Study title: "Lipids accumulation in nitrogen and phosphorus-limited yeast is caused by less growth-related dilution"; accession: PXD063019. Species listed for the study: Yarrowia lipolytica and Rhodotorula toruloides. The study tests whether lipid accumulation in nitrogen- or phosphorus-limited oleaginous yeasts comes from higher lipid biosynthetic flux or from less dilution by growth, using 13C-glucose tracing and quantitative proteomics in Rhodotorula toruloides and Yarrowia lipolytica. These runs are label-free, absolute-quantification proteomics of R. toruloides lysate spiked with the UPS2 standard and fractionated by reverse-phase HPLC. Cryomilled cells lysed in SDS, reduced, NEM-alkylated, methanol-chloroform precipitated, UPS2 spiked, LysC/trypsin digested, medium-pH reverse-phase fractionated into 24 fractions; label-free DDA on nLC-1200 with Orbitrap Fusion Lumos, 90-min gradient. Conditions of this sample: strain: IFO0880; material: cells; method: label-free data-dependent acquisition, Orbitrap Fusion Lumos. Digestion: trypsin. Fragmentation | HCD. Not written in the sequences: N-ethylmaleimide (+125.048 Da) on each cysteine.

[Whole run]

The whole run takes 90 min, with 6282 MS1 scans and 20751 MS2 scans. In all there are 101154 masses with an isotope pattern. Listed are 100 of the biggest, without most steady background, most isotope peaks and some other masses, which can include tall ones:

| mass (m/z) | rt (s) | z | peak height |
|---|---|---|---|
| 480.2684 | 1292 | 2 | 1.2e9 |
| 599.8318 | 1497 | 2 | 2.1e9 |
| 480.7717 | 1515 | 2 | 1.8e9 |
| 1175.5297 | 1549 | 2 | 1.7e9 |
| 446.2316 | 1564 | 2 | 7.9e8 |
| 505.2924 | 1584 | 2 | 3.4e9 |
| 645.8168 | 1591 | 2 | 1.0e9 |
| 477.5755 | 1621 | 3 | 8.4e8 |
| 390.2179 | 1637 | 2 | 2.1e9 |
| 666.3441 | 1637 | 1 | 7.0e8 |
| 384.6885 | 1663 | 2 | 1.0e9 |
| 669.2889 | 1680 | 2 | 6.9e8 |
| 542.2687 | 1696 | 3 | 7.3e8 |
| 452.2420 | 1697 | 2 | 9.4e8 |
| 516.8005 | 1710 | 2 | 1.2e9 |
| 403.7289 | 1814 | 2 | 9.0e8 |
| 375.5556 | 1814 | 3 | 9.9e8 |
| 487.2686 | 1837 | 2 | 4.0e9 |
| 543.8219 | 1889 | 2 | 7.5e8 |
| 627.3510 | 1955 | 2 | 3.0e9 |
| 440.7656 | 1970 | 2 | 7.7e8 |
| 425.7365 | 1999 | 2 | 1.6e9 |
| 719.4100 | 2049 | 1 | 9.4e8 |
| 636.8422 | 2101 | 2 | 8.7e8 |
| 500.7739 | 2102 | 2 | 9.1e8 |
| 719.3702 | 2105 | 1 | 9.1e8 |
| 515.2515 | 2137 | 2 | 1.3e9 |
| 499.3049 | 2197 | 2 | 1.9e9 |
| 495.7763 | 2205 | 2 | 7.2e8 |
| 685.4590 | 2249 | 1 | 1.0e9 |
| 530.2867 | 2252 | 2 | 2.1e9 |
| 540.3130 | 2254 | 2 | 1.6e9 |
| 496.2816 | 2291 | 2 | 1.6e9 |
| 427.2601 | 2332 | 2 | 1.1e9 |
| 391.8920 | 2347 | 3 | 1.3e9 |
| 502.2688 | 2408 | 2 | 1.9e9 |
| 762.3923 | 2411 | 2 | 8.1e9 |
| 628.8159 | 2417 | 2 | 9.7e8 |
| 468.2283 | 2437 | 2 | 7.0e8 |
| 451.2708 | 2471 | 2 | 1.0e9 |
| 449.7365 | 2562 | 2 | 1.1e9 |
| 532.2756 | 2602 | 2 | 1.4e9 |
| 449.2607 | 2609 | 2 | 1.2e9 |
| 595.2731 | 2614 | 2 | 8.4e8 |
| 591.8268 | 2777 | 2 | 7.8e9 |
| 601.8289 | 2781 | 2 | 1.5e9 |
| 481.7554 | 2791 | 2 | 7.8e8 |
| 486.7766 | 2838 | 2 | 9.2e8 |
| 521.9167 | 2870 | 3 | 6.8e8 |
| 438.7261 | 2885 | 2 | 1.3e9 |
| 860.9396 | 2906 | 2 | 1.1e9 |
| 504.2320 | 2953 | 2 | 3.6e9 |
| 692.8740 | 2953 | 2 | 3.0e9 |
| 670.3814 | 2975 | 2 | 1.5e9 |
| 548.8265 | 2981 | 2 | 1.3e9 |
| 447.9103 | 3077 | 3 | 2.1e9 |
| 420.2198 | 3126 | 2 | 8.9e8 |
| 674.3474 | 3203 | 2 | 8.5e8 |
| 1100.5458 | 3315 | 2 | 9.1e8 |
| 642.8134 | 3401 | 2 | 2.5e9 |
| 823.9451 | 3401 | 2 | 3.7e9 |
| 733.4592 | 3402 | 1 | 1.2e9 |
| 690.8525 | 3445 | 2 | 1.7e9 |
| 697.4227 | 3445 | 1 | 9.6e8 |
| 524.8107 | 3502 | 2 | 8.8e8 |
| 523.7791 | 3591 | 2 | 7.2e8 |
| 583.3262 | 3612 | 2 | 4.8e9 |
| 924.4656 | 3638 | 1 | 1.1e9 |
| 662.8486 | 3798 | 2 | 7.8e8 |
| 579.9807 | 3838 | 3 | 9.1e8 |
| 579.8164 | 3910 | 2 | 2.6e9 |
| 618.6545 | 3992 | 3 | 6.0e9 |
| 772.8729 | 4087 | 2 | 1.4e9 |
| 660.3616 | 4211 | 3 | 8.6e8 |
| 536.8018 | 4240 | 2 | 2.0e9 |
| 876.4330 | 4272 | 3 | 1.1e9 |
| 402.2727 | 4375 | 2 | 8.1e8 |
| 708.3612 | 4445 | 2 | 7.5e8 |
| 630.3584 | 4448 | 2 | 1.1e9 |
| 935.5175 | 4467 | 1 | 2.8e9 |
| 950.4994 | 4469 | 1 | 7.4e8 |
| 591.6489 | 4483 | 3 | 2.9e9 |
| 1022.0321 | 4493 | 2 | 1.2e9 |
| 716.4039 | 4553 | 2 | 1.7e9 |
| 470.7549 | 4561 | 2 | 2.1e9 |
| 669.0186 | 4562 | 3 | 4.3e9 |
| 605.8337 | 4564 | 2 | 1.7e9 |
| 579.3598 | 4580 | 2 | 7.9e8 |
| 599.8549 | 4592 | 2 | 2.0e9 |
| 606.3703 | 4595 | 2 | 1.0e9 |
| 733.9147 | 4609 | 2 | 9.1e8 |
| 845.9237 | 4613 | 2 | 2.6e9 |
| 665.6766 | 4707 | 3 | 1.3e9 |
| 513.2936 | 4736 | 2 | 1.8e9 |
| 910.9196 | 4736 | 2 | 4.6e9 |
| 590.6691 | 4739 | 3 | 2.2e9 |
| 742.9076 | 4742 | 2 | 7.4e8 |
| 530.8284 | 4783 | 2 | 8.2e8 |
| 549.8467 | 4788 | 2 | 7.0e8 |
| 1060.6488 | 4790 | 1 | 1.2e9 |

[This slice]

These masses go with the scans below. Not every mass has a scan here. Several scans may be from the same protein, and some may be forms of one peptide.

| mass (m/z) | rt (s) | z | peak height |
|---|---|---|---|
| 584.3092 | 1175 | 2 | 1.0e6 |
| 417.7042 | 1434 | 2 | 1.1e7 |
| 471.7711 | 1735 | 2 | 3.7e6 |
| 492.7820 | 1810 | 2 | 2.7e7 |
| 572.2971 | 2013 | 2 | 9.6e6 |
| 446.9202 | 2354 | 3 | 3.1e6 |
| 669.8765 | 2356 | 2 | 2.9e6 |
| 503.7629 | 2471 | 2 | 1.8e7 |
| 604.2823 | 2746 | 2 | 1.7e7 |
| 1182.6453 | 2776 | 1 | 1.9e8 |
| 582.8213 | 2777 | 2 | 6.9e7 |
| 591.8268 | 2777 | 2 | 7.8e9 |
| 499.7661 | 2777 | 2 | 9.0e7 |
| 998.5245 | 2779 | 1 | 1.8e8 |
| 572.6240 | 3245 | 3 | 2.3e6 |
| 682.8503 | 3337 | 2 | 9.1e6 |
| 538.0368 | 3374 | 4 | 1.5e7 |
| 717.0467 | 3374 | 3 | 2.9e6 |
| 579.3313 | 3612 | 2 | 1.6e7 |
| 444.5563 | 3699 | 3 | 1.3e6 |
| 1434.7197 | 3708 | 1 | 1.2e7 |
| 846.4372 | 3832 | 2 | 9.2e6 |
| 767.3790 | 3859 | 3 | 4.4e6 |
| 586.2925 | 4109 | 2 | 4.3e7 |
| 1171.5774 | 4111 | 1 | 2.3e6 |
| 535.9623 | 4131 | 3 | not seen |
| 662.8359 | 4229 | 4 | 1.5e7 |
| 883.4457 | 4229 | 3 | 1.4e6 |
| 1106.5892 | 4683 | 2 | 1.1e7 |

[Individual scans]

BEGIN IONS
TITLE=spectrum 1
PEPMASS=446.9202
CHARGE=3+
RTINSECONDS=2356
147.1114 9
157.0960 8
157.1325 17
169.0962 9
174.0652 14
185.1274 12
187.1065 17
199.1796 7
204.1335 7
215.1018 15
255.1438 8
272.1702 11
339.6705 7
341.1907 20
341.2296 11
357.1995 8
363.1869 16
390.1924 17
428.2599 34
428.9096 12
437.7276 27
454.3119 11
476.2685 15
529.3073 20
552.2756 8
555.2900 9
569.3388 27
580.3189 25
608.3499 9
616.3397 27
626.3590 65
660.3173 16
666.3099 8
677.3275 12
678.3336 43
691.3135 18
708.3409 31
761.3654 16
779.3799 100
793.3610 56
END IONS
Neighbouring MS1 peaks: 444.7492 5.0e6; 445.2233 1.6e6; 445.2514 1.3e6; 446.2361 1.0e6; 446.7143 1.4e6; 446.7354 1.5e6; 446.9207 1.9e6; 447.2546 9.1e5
Top candidate: RALIDGPSTGVPR (prob. 0.99)
Peak labels: 255.1438 -> y2-NH3; 272.1702 -> y2; 341.2296 -> b3; 357.1995 -> y7++; 428.2599 -> y4; 454.3119 -> b4; 529.3073 -> y5; 569.3388 -> b5; 608.3499 -> b6-H2O; 616.3397 -> y6; 626.3590 -> b6

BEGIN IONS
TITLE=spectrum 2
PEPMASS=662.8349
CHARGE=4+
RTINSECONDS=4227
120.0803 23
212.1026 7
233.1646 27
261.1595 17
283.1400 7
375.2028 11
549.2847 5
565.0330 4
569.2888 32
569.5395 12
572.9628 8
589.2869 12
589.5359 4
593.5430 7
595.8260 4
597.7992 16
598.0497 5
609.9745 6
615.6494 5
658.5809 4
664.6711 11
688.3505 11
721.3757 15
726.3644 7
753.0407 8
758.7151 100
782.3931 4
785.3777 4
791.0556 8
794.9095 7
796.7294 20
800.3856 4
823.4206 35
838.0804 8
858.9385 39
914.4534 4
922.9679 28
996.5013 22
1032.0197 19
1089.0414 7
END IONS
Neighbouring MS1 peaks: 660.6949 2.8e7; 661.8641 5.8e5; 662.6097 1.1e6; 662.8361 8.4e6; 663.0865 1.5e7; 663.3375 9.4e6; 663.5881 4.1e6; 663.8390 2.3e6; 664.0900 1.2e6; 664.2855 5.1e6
Top candidate: FLNPNAFQAGFGGHAFARPPASAFR (prob. 0.90)
Peak labels: 120.0803 -> immonium F; 212.1026 -> NP internal; 233.1646 -> a2; 261.1595 -> b2; 283.1400 -> PNA internal; 375.2028 -> b3; 549.2847 -> y16+++; 569.2888 -> y22++++; 569.5395 -> y22++++ isotope; 572.9628 -> y17+++; 595.8260 -> y11++; 597.7992 -> y23++++; 598.0497 -> y23++++ isotope; 615.6494 -> y18+++; 658.5809 -> parent-NH3++++; 664.6711 -> y19+++; 688.3505 -> y20+++; 721.3757 -> y14++; 726.3644 -> y21+++; 758.7151 -> y22+++; 794.9095 -> y15++; 796.7294 -> y23+++; 823.4206 -> y16++; 858.9385 -> y17++; 914.4534 -> b8-H2O; 922.9679 -> y18++; 996.5013 -> y19++; 1032.0197 -> y20++; 1089.0414 -> y21++

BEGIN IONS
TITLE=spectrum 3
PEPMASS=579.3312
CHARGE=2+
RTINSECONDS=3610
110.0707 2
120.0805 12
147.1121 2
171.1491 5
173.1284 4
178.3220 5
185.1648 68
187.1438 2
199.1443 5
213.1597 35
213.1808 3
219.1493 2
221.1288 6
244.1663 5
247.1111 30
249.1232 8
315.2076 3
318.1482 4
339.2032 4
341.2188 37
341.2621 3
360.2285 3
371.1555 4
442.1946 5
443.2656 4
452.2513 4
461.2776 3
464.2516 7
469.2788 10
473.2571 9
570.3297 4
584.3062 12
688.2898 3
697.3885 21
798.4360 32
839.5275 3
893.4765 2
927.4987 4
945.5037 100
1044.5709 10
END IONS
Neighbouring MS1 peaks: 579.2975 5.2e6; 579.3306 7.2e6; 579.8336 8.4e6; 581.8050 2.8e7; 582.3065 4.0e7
Top candidate: IVFTLDQPPK (prob. 0.99)
Peak labels: 120.0805 -> immonium F; 147.1121 -> y1; 185.1648 -> a2; 213.1597 -> b2; 221.1288 -> FT-CO internal; 244.1663 -> y2; 249.1232 -> FT internal; 341.2188 -> y3; 360.2285 -> b3; 443.2656 -> b4-H2O; 452.2513 -> y4-NH3; 461.2776 -> b4; 464.2516 -> y8-H2O++; 469.2788 -> y4; 473.2571 -> y8++; 570.3297 -> parent-H2O++; 584.3062 -> y5; 697.3885 -> y6; 798.4360 -> y7; 927.4987 -> y8-H2O; 945.5037 -> y8; 1044.5709 -> y9

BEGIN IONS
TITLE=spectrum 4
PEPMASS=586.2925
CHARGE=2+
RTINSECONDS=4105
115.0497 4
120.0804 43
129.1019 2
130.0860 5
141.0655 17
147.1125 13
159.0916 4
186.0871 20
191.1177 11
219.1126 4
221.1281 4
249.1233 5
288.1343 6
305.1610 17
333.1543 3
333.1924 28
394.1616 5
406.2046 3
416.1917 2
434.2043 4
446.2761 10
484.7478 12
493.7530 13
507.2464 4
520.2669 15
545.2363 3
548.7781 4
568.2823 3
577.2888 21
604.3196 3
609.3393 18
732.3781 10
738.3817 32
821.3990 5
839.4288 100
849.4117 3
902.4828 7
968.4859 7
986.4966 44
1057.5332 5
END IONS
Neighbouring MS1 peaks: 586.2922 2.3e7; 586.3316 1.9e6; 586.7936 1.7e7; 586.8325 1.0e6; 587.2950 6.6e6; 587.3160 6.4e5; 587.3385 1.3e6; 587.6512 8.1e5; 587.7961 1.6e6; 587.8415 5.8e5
Top candidate: GGAFTEYLWK (prob. 0.99)
Peak labels: 115.0497 -> b2; 120.0804 -> immonium F; 129.1019 -> y1-H2O; 130.0860 -> y1-NH3; 147.1125 -> y1; 159.0916 -> immonium W; 186.0871 -> b3; 191.1177 -> AF-CO internal; 219.1126 -> AF internal; 221.1281 -> FT-CO internal; 249.1233 -> FT internal; 305.1610 -> a4; 333.1543 -> b4; 333.1924 -> y2; 394.1616 -> TEY internal; 406.2046 -> a5; 416.1917 -> b5-H2O; 434.2043 -> b5; 446.2761 -> y3; 484.7478 -> y7-H2O++; 493.7530 -> y7++; 507.2464 -> TEYL internal; 520.2669 -> y8-H2O++; 545.2363 -> b6-H2O; 548.7781 -> y9-H2O++; 577.2888 -> parent-H2O++; 609.3393 -> y4; 738.3817 -> y5; 839.4288 -> y6; 968.4859 -> y7-H2O; 986.4966 -> y7; 1057.5332 -> y8

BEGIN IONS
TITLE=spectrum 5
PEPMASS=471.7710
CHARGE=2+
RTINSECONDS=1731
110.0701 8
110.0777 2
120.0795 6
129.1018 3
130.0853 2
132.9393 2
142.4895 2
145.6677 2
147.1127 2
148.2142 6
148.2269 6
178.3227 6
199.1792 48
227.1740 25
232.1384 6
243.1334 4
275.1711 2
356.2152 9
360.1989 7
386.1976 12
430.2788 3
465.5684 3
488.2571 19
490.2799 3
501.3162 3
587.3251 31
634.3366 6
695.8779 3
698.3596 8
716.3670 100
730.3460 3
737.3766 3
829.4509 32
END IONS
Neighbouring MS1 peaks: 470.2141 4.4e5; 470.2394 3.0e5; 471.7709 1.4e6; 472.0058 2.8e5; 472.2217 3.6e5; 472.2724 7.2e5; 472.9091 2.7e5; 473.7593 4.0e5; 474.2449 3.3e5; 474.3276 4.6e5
Top candidate: ILEVQQGR (prob. 0.99)
Peak labels: 199.1792 -> a2; 227.1740 -> b2; 232.1384 -> y2; 243.1334 -> LE internal; 356.2152 -> b3; 360.1989 -> y3; 488.2571 -> y4; 587.3251 -> y5; 698.3596 -> y6-H2O; 716.3670 -> y6; 829.4509 -> y7

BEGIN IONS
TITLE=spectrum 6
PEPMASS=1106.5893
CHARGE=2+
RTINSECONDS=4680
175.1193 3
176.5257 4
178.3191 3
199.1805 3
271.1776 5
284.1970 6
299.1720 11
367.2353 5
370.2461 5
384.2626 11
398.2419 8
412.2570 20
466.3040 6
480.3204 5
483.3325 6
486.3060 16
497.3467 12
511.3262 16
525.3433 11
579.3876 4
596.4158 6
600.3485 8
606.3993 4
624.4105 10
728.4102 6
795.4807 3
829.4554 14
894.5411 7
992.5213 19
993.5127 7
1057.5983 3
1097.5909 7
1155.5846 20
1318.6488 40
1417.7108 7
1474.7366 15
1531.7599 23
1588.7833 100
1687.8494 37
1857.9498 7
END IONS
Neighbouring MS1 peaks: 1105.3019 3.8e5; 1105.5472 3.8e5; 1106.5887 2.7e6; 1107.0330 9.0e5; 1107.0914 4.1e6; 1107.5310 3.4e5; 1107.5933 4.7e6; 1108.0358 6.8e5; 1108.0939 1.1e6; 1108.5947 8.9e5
Top candidate: ILGAGLVGGGVYYYTQNPTLR (prob. 0.99)
Peak labels: 175.1193 -> y1; 199.1805 -> a2; 271.1776 -> y2-NH3; 284.1970 -> b3; 299.1720 -> LGAG internal; 384.2626 -> a5; 412.2570 -> b5; 486.3060 -> y4; 497.3467 -> a6; 525.3433 -> b6; 596.4158 -> a7; 600.3485 -> y5; 606.3993 -> b7-H2O; 624.4105 -> b7; 728.4102 -> y6; 795.4807 -> b10; 829.4554 -> y7; 894.5411 -> b11; 992.5213 -> y8; 993.5127 -> y19++; 1057.5983 -> b12; 1097.5909 -> parent-H2O++; 1155.5846 -> y9; 1318.6488 -> y10; 1417.7108 -> y11; 1474.7366 -> y12; 1531.7599 -> y13; 1588.7833 -> y14; 1687.8494 -> y15; 1857.9498 -> y17

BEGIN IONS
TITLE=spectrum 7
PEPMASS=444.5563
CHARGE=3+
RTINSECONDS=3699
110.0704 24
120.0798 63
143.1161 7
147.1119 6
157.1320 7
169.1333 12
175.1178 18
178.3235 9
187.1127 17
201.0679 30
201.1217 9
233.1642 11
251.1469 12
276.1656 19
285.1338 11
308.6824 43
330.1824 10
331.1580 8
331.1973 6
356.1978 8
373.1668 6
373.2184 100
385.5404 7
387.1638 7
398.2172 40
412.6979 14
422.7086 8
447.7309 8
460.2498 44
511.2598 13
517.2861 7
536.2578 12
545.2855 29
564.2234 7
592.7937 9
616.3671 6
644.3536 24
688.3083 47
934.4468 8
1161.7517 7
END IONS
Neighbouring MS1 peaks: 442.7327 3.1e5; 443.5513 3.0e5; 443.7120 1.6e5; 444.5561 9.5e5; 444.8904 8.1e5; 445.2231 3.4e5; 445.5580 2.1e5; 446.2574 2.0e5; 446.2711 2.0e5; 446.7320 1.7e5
Top candidate: FLHFVCSPTR (prob. 0.99)
Peak labels: 110.0704 -> immonium H; 120.0798 -> immonium F; 175.1178 -> y1; 187.1127 -> y3++; 233.1642 -> a2; 276.1656 -> y2; 285.1338 -> HF internal; 373.2184 -> y3; 398.2172 -> b3; 460.2498 -> y4; 536.2578 -> y8++; 545.2855 -> b4; 592.7937 -> y9++; 644.3536 -> b5; 688.3083 -> y5; 934.4468 -> y7

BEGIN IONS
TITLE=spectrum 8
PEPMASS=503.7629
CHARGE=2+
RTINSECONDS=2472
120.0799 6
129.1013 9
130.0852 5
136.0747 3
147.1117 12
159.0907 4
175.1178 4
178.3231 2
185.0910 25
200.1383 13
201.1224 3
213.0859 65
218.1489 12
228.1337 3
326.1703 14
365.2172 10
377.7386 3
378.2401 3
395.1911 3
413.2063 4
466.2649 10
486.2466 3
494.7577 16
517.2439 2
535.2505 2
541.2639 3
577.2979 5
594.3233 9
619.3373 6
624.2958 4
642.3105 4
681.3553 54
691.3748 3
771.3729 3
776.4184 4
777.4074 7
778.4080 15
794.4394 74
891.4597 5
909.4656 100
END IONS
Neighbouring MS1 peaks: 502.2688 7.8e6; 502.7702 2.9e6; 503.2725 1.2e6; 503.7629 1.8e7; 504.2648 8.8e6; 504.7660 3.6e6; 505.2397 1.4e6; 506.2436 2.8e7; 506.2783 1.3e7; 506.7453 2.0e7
Top candidate: PDLSQTFAK (prob. 0.99)
Peak labels: 120.0799 -> immonium F; 129.1013 -> y1-H2O; 130.0852 -> y1-NH3; 147.1117 -> y1; 185.0910 -> a2; 200.1383 -> y2-H2O; 201.1224 -> y2-NH3; 213.0859 -> b2; 218.1489 -> y2; 326.1703 -> b3; 365.2172 -> y3; 395.1911 -> b4-H2O; 413.2063 -> b4; 466.2649 -> y4; 494.7577 -> parent-H2O++; 541.2639 -> b5; 577.2979 -> y5-NH3; 594.3233 -> y5; 624.2958 -> b6-H2O; 642.3105 -> b6; 681.3553 -> y6; 771.3729 -> b7-H2O; 777.4074 -> y7-NH3; 794.4394 -> y7; 891.4597 -> y8-H2O; 909.4656 -> y8

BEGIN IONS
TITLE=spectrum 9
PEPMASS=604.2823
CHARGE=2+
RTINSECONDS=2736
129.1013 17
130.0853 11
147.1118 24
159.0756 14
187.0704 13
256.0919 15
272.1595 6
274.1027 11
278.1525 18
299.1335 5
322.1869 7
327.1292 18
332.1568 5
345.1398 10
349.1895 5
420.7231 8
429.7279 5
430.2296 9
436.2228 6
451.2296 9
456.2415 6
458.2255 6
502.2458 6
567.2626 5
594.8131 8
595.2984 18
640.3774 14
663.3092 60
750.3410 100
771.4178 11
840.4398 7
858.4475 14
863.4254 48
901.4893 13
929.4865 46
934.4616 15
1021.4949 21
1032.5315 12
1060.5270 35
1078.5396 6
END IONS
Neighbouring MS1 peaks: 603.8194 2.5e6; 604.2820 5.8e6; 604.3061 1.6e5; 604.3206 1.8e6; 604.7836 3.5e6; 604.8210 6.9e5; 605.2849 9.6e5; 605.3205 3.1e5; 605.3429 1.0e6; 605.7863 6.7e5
Top candidate: GESALSPDEFR (prob. 0.99)
Peak labels: 159.0756 -> a2; 187.0704 -> b2; 256.0919 -> b3-H2O; 272.1595 -> SAL internal; 274.1027 -> b3; 322.1869 -> y2; 327.1292 -> b4-H2O; 332.1568 -> y5++; 345.1398 -> b4; 430.2296 -> a5; 451.2296 -> y3; 458.2255 -> b5; 502.2458 -> y9-H2O++; 567.2626 -> y10-NH3++; 663.3092 -> y5; 750.3410 -> y6; 863.4254 -> y7; 934.4616 -> y8; 1021.4949 -> y9

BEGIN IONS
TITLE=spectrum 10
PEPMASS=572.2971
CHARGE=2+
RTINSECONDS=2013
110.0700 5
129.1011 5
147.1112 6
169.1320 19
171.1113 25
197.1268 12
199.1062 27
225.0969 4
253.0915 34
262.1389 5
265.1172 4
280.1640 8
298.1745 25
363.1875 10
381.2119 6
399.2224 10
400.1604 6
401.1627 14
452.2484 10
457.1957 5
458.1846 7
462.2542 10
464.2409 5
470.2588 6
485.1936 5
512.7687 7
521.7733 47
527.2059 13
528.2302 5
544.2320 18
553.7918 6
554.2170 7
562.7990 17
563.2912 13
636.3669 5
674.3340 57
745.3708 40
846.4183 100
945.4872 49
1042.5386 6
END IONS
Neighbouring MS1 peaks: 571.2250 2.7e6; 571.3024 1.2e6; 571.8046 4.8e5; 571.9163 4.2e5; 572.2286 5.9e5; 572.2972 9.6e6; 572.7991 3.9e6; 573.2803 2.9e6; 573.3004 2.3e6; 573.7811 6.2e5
Top candidate: TPVTAPDVTDK (prob. 0.99)
Peak labels: 129.1011 -> y1-H2O; 147.1112 -> y1; 169.1320 -> PV-CO internal; 171.1113 -> a2; 197.1268 -> PV internal; 199.1062 -> b2; 262.1389 -> y2; 280.1640 -> b3-H2O; 298.1745 -> b3; 363.1875 -> y3; 381.2119 -> b4-H2O; 399.2224 -> b4; 452.2484 -> b5-H2O; 462.2542 -> y4; 464.2409 -> y9-H2O++; 470.2588 -> b5; 512.7687 -> y10-H2O++; 521.7733 -> y10++; 528.2302 -> PDVTD internal; 563.2912 -> parent-H2O++; 674.3340 -> y6; 745.3708 -> y7; 846.4183 -> y8; 945.4872 -> y9; 1042.5386 -> y10

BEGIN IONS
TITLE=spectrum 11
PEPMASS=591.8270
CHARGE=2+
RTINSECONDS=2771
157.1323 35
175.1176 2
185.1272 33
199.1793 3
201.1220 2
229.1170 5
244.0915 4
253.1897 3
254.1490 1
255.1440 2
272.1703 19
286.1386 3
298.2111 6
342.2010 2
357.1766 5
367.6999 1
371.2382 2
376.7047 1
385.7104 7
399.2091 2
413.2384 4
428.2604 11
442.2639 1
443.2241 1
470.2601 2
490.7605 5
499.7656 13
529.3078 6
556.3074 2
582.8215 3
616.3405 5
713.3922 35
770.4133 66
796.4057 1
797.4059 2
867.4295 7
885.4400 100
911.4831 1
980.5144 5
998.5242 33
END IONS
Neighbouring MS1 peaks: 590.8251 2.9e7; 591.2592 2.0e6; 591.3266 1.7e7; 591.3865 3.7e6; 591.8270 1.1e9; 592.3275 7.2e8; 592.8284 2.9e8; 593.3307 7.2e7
Compared with scan 1, the neutral mass is about 156.10 Da lighter. Recurring here: that scan's y2, y4, y5 and y6. Moved by the same mass: that scan's b3 to 185.1272 (b2 here), b4 to 298.2111 (b3 here), b5 to 413.2384 (b4 here), b6 to 470.2601 (b5 here).
Top candidate: ALIDGPSTGVPR (prob. 0.99)
Peak labels: 157.1323 -> a2; 175.1176 -> y1; 185.1272 -> b2; 201.1220 -> ID-CO internal; 229.1170 -> ID internal; 254.1490 -> GVP internal; 255.1440 -> y2-NH3; 272.1703 -> y2; 286.1386 -> IDG internal; 298.2111 -> b3; 342.2010 -> LID internal; 371.2382 -> y3; 376.7047 -> y8-H2O++; 385.7104 -> y8++; 413.2384 -> b4; 428.2604 -> y4; 442.2639 -> a5; 443.2241 -> y9++; 470.2601 -> b5; 490.7605 -> y10-H2O++; 499.7656 -> y10++; 529.3078 -> y5; 556.3074 -> y11++; 582.8215 -> parent-H2O++; 616.3405 -> y6; 713.3922 -> y7; 770.4133 -> y8; 867.4295 -> y9-H2O; 885.4400 -> y9; 911.4831 -> b10; 980.5144 -> y10-H2O; 998.5242 -> y10

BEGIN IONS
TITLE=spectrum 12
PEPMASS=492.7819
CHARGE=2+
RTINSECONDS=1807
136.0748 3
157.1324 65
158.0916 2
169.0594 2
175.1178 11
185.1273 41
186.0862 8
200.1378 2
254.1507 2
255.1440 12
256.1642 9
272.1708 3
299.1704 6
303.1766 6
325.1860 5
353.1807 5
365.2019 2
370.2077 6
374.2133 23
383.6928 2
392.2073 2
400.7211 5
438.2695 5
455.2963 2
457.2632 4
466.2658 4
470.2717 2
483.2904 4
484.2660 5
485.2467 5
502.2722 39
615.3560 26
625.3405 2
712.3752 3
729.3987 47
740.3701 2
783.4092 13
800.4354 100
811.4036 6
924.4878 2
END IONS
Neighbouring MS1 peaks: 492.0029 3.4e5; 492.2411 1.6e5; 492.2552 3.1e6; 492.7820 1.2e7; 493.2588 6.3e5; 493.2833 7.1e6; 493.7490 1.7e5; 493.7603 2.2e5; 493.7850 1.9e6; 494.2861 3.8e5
Top candidate: ALANLQAQR (prob. 0.99)
Peak labels: 157.1324 -> a2; 158.0916 -> y1-NH3; 175.1178 -> y1; 185.1273 -> b2; 186.0862 -> AN internal; 256.1642 -> b3; 299.1704 -> LAN internal; 303.1766 -> y2; 353.1807 -> b4-NH3; 365.2019 -> y6++; 370.2077 -> b4; 374.2133 -> y3; 392.2073 -> y7-NH3++; 400.7211 -> y7++; 455.2963 -> a5; 457.2632 -> y8++; 466.2658 -> b5-NH3; 483.2904 -> b5; 484.2660 -> parent-NH3++; 485.2467 -> y4-NH3; 502.2722 -> y4; 615.3560 -> y5; 712.3752 -> y6-NH3; 729.3987 -> y6; 783.4092 -> y7-NH3; 800.4354 -> y7

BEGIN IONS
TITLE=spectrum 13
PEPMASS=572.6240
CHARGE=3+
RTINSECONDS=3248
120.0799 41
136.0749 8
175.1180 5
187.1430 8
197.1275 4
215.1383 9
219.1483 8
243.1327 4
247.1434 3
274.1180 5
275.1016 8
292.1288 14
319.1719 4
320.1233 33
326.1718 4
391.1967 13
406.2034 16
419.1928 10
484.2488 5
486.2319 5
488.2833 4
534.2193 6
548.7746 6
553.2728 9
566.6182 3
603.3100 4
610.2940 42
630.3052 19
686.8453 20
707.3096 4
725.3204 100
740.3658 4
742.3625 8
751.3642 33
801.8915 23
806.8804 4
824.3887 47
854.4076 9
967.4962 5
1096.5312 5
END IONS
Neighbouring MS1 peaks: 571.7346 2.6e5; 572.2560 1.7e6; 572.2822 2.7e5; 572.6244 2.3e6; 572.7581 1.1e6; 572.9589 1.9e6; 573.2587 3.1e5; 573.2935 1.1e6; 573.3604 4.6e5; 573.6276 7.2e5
Top candidate: LTELYELNHDAIER (prob. 0.99)
Peak labels: 136.0749 -> immonium Y; 175.1180 -> y1; 187.1430 -> a2; 197.1275 -> b2-H2O; 215.1383 -> b2; 326.1718 -> b3-H2O; 419.1928 -> y7-NH3++; 484.2488 -> y8++; 488.2833 -> y4; 548.7746 -> y9++; 566.6182 -> parent-H2O+++; 603.3100 -> y5; 630.3052 -> y10++; 686.8453 -> y11++; 740.3658 -> y6; 742.3625 -> y12-H2O++; 751.3642 -> y12++; 801.8915 -> y13++; 854.4076 -> y7; 967.4962 -> y8; 1096.5312 -> y9

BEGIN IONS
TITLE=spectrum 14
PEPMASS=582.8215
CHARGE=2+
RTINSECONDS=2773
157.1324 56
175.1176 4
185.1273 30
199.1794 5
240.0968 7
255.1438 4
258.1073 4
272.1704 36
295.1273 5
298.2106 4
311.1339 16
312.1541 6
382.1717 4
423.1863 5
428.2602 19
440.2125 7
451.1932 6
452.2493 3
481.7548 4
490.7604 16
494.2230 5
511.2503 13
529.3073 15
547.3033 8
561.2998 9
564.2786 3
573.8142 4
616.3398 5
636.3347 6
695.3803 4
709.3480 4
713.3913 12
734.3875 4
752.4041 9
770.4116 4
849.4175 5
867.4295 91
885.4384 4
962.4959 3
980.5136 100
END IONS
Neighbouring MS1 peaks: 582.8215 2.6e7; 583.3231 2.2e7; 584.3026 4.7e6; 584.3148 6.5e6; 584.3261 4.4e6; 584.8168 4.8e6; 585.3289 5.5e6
Compared with scan 11, this peptide measures about 18.01 Da lighter. Shared peaks include that scan's b3, y1, y2, y4, y5, y6, y7 and y8. Shifted by that mass, divided by the ion's charge: that scan's b5 to 452.2493, y9 to 867.4295, y10 to 980.5136, y10++ to 490.7604, y11++ to 547.3033.
Top candidate: ALID(-18.01)GPSTGVPR (prob. 0.90)
Peak labels: 157.1324 -> a2; 175.1176 -> y1; 185.1273 -> b2; 255.1438 -> y2-NH3; 272.1704 -> y2; 298.2106 -> b3; 428.2602 -> y4; 452.2493 -> b5; 481.7548 -> y10-H2O++; 490.7604 -> y10++; 529.3073 -> y5; 547.3033 -> y11++; 573.8142 -> parent-H2O++; 616.3398 -> y6; 636.3347 -> b7; 695.3803 -> y7-H2O; 713.3913 -> y7; 752.4041 -> y8-H2O; 770.4116 -> y8; 849.4175 -> y9-H2O; 867.4295 -> y9; 962.4959 -> y10-H2O; 980.5136 -> y10

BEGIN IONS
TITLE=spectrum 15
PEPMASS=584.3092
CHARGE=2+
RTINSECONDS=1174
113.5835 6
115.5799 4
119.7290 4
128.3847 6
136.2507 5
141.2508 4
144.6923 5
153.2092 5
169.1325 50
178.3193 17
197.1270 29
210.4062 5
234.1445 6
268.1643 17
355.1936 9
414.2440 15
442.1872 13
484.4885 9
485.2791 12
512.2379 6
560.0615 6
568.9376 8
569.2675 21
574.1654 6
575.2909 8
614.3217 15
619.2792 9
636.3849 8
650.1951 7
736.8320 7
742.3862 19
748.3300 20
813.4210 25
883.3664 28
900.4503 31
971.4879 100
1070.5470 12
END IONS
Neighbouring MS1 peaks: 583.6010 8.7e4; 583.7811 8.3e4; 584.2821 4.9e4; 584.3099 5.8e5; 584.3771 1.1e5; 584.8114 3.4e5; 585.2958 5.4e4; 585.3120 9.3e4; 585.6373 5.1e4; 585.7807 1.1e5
Top candidate: PVASAQEAPAAR (prob. 0.99)
Peak labels: 169.1325 -> a2; 197.1270 -> b2; 268.1643 -> b3; 355.1936 -> b4; 414.2440 -> y4; 485.2791 -> y5; 614.3217 -> y6; 742.3862 -> y7; 813.4210 -> y8; 900.4503 -> y9; 971.4879 -> y10; 1070.5470 -> y11

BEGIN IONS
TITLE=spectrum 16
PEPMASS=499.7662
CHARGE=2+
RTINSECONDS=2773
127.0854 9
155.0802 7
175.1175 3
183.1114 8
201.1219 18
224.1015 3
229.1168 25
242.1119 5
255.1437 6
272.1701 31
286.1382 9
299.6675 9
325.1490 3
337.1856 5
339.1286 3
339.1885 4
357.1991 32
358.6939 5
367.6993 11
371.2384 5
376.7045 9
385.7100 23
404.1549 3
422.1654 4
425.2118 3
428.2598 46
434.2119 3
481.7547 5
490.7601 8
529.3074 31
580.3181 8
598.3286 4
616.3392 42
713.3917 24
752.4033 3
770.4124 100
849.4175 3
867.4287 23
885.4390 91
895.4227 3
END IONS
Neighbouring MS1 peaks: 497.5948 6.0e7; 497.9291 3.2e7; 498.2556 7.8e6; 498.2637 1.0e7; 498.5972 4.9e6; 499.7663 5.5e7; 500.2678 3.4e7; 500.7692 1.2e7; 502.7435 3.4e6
Compared with scan 11, this peptide measures about 184.12 Da lighter. The two peak together, so the shorter may have broken off the longer in the ion source. Recurring here: that scan's y3, y4, y5, y6, y7, y8, y8++ and y9. Shifted by that mass: scan 11's b4 to 229.1168 (b2 here), b5 to 286.1382 (b3 here).
Top candidate: IDGPSTGVPR (prob. 0.99)
Peak labels: 127.0854 -> GP-CO internal; 155.0802 -> GP internal; 175.1175 -> y1; 201.1219 -> a2; 224.1015 -> GPS-H2O internal; 229.1168 -> b2; 242.1119 -> GPS internal; 255.1437 -> y2-NH3; 272.1701 -> y2; 286.1382 -> b3; 299.6675 -> y6-H2O++; 357.1991 -> y7++; 371.2384 -> y3; 376.7045 -> y8-H2O++; 385.7100 -> y8++; 428.2598 -> y4; 490.7601 -> parent-H2O++; 529.3074 -> y5; 598.3286 -> y6-H2O; 616.3392 -> y6; 713.3917 -> y7; 752.4033 -> y8-H2O; 770.4124 -> y8; 867.4287 -> y9-H2O; 885.4390 -> y9

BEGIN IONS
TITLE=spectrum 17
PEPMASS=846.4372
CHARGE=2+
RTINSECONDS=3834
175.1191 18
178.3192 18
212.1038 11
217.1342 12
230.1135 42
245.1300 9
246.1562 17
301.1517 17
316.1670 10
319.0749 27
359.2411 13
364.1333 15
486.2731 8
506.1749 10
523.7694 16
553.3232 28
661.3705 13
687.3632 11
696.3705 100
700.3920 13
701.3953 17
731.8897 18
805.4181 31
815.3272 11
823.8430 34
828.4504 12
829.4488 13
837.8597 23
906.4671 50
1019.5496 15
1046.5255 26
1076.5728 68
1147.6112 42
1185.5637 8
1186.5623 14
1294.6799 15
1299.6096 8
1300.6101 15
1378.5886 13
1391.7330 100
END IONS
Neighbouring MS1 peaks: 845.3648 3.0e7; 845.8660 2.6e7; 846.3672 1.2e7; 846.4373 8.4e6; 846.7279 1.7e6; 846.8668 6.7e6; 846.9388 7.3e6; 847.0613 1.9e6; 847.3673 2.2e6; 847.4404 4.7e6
Top candidate: SAAAPFAGLTGSGATLSGR (prob. 0.99)
Peak labels: 175.1191 -> y1; 212.1038 -> b3-H2O; 217.1342 -> PF-CO internal; 230.1135 -> b3; 245.1300 -> PF internal; 301.1517 -> b4; 316.1670 -> APF internal; 486.2731 -> PFAGL internal; 661.3705 -> y7; 687.3632 -> y15-H2O++; 696.3705 -> y15++; 731.8897 -> y16++; 805.4181 -> y9; 906.4671 -> y10; 1019.5496 -> y11; 1076.5728 -> y12; 1147.6112 -> y13; 1294.6799 -> y14; 1391.7330 -> y15
Probably co-isolated: CYNCQQFGHIAR, charge 2, m/z 845.36; its peaks: 246.1562 -> y2; 359.2411 -> y3; 506.1749 -> b3; 553.3232 -> y5; 700.3920 -> y6; 828.4504 -> y7

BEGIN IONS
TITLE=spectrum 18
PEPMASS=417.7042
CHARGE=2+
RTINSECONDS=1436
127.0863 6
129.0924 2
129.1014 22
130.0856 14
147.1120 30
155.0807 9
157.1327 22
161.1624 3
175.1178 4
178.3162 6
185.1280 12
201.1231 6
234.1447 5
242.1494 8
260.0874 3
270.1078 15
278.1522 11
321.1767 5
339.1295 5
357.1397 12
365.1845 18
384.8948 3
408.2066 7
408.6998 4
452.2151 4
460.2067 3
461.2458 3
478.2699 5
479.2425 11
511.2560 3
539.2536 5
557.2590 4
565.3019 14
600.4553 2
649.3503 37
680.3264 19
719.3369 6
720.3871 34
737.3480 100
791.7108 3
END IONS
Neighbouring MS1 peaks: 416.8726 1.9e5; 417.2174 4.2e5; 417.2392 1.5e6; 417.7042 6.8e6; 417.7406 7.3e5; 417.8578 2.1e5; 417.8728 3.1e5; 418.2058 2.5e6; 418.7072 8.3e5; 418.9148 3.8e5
Top candidate: PGDSISMK (prob. 0.99)
Peak labels: 127.0863 -> a2; 129.1014 -> y1-H2O; 130.0856 -> y1-NH3; 147.1120 -> y1; 155.0807 -> b2; 201.1231 -> SI internal; 260.0874 -> GDS internal; 270.1078 -> b3; 278.1522 -> y2; 339.1295 -> b4-H2O; 357.1397 -> b4; 365.1845 -> y3; 408.6998 -> parent-H2O++; 452.2151 -> b5-H2O; 461.2458 -> y4-NH3; 478.2699 -> y4; 557.2590 -> b6; 565.3019 -> y5; 680.3264 -> y6; 719.3369 -> y7-H2O; 737.3480 -> y7

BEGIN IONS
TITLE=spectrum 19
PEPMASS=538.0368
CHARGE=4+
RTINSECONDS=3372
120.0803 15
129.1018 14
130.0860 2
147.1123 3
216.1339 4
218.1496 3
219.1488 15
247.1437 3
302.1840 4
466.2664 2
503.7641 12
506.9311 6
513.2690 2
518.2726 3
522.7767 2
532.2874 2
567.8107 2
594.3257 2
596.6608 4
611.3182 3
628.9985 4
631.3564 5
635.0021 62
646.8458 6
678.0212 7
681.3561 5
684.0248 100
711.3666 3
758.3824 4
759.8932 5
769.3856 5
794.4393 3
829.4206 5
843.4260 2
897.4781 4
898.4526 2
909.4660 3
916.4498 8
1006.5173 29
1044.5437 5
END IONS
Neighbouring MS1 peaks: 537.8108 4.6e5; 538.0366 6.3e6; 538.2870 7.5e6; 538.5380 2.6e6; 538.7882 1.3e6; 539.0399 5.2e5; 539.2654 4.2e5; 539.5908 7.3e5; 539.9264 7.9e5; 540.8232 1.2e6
Compared with scan 8, the neutral mass is about 1142.61 Da heavier. Recurring here: scan 8's y1, y2, y4, y5, y6, y7 and y8.
Top candidate: VFDRLPEASKPDLSQTFAK (prob. 0.99)
Peak labels: 120.0803 -> immonium F; 129.1018 -> y1-H2O; 130.0860 -> y1-NH3; 147.1123 -> y1; 216.1339 -> SK internal; 218.1496 -> y2; 219.1488 -> a2; 247.1437 -> b2; 466.2664 -> y4; 503.7641 -> y9++; 506.9311 -> y14+++; 513.2690 -> y18++++; 518.2726 -> b4; 532.2874 -> FDRL internal; 567.8107 -> y10++; 594.3257 -> y5; 596.6608 -> y16+++; 631.3564 -> b5; 635.0021 -> y17+++; 646.8458 -> y12++; 681.3561 -> y6; 684.0248 -> y18+++; 711.3666 -> y13++; 759.8932 -> y14++; 794.4393 -> y7; 909.4660 -> y8; 1006.5173 -> y9

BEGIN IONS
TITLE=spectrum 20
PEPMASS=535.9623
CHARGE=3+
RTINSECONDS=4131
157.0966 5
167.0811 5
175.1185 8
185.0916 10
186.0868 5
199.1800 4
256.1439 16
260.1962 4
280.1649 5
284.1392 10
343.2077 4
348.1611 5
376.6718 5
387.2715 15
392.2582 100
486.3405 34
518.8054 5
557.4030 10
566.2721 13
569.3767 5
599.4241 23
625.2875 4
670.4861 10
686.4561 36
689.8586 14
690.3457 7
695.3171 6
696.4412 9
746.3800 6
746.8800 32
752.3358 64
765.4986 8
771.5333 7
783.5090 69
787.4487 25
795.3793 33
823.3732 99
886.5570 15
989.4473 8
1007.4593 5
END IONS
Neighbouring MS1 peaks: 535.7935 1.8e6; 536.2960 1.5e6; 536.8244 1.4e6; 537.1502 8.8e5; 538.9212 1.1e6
Top candidate: RFFDEGAPSIVVIR (prob. 0.99)
Peak labels: 157.0966 -> PS-CO internal; 167.0811 -> PS-H2O internal; 175.1185 -> y1; 185.0916 -> PS internal; 348.1611 -> b5++; 376.6718 -> b6++; 387.2715 -> y3; 392.2582 -> y7++; 486.3405 -> y4; 566.2721 -> b4; 599.4241 -> y5; 686.4561 -> y6; 695.3171 -> b5; 752.3358 -> b6; 765.4986 -> y7-H2O; 783.5090 -> y7; 795.3793 -> a7; 823.3732 -> b7; 989.4473 -> b9-H2O; 1007.4593 -> b9

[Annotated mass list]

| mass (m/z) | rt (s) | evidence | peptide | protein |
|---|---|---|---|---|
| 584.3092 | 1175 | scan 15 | PVASAQEAPAAR | FGENESH: predicted gene_6.408 protein (A0A0K3CGF9) |
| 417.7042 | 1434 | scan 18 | PGDSISMK | cytochrome-b5 reductase (A0A0K3CDE6) |
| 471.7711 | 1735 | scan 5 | ILEVQQGR | FGENESH: predicted gene_7.162 protein (A0A0K3CL34) |
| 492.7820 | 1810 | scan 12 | ALANLQAQR | DNA-directed RNA polymerase III subunit RPC3 (A0A0K3CD82) |
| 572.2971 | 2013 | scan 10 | TPVTAPDVTDK | cytochrome-b5 reductase (A0A0K3CDE6) |
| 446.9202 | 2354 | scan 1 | RALIDGPSTGVPR | RHTO0S05e01002g1_1 (A0A061AZX1) |
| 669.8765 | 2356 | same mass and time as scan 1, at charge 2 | RALIDGPSTGVPR | RHTO0S05e01002g1_1 (A0A061AZX1) |
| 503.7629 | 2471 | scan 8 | PDLSQTFAK | DNA-directed RNA polymerase III subunit RPC3 (A0A0K3CD82) |
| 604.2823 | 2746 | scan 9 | GESALSPDEFR | cytochrome-b5 reductase (A0A0K3CDE6) |
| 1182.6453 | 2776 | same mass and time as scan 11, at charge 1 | ALIDGPSTGVPR | RHTO0S05e01002g1_1 (A0A061AZX1) |
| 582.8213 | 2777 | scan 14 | ALID(-18.01)GPSTGVPR | RHTO0S05e01002g1_1 (A0A061AZX1) |
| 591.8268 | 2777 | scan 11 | ALIDGPSTGVPR | RHTO0S05e01002g1_1 (A0A061AZX1) |
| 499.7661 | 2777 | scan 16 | IDGPSTGVPR | RHTO0S05e01002g1_1 (A0A061AZX1) |
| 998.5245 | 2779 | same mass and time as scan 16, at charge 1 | IDGPSTGVPR | RHTO0S05e01002g1_1 (A0A061AZX1) |
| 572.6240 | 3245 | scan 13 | LTELYELNHDAIER | DNA-directed RNA polymerase III subunit RPC3 (A0A0K3CD82) |
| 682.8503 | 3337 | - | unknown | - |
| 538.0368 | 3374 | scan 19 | VFDRLPEASKPDLSQTFAK | DNA-directed RNA polymerase III subunit RPC3 (A0A0K3CD82) |
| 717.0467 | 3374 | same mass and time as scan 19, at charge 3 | VFDRLPEASKPDLSQTFAK | DNA-directed RNA polymerase III subunit RPC3 (A0A0K3CD82) |
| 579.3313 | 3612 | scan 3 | IVFTLDQPPK | cytochrome-b5 reductase (A0A0K3CDE6) |
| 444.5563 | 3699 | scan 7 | FLHFVCSPTR | FGENESH: predicted gene_6.408 protein (A0A0K3CGF9) |
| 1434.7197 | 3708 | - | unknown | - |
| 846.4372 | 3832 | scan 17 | SAAAPFAGLTGSGATLSGR | FGENESH: predicted gene_7.162 protein (A0A0K3CL34) |
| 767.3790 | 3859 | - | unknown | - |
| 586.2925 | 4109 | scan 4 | GGAFTEYLWK | cytochrome-b5 reductase (A0A0K3CDE6) |
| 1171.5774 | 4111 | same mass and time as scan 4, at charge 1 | GGAFTEYLWK | cytochrome-b5 reductase (A0A0K3CDE6) |
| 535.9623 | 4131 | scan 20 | RFFDEGAPSIVVIR | FGENESH: predicted gene_6.408 protein (A0A0K3CGF9) |
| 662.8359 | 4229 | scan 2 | FLNPNAFQAGFGGHAFARPPASAFR | FGENESH: predicted gene_7.162 protein (A0A0K3CL34) |
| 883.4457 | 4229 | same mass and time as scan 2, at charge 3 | FLNPNAFQAGFGGHAFARPPASAFR | FGENESH: predicted gene_7.162 protein (A0A0K3CL34) |
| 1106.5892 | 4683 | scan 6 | ILGAGLVGGGVYYYTQNPTLR | cytochrome-b5 reductase (A0A0K3CDE6) |

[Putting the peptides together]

- Scans 1, 11, 14 and 16: 3 peptides of RHTO0S05e01002g1_1 (AAT19DRAFT_15054, A0A061AZX1). These scans cover residues 38-50 of its 138 residues.
- Scans 2, 5 and 17: 3 peptides of FGENESH: predicted gene_7.162 protein (FGENESH: predicted gene_7.162, A0A0K3CL34). These scans cover residues 102-126, 136-143 and 466-484 of its 539 residues.
- Scans 3, 4, 6, 9, 10 and 18: 6 peptides of cytochrome-b5 reductase (FGENESH: predicted gene_7.5, A0A0K3CDE6). These scans cover residues 41-61, 100-110, 168-178, 188-197, 200-207 and 282-291 of its 368 residues.
- Scans 7, 15 and 20: 3 peptides of FGENESH: predicted gene_6.408 protein (FGENESH: predicted gene_6.408, A0A0K3CGF9). These scans cover residues 908-919, 1745-1754 and 1835-1848 of its 1917 residues.
- Scans 8, 12, 13 and 19: 4 peptides of DNA-directed RNA polymerase III subunit RPC3 (FGENESH: predicted gene_4.142, A0A0K3CD82). These scans cover residues 83-96, 363-381 and 540-548 of its 616 residues.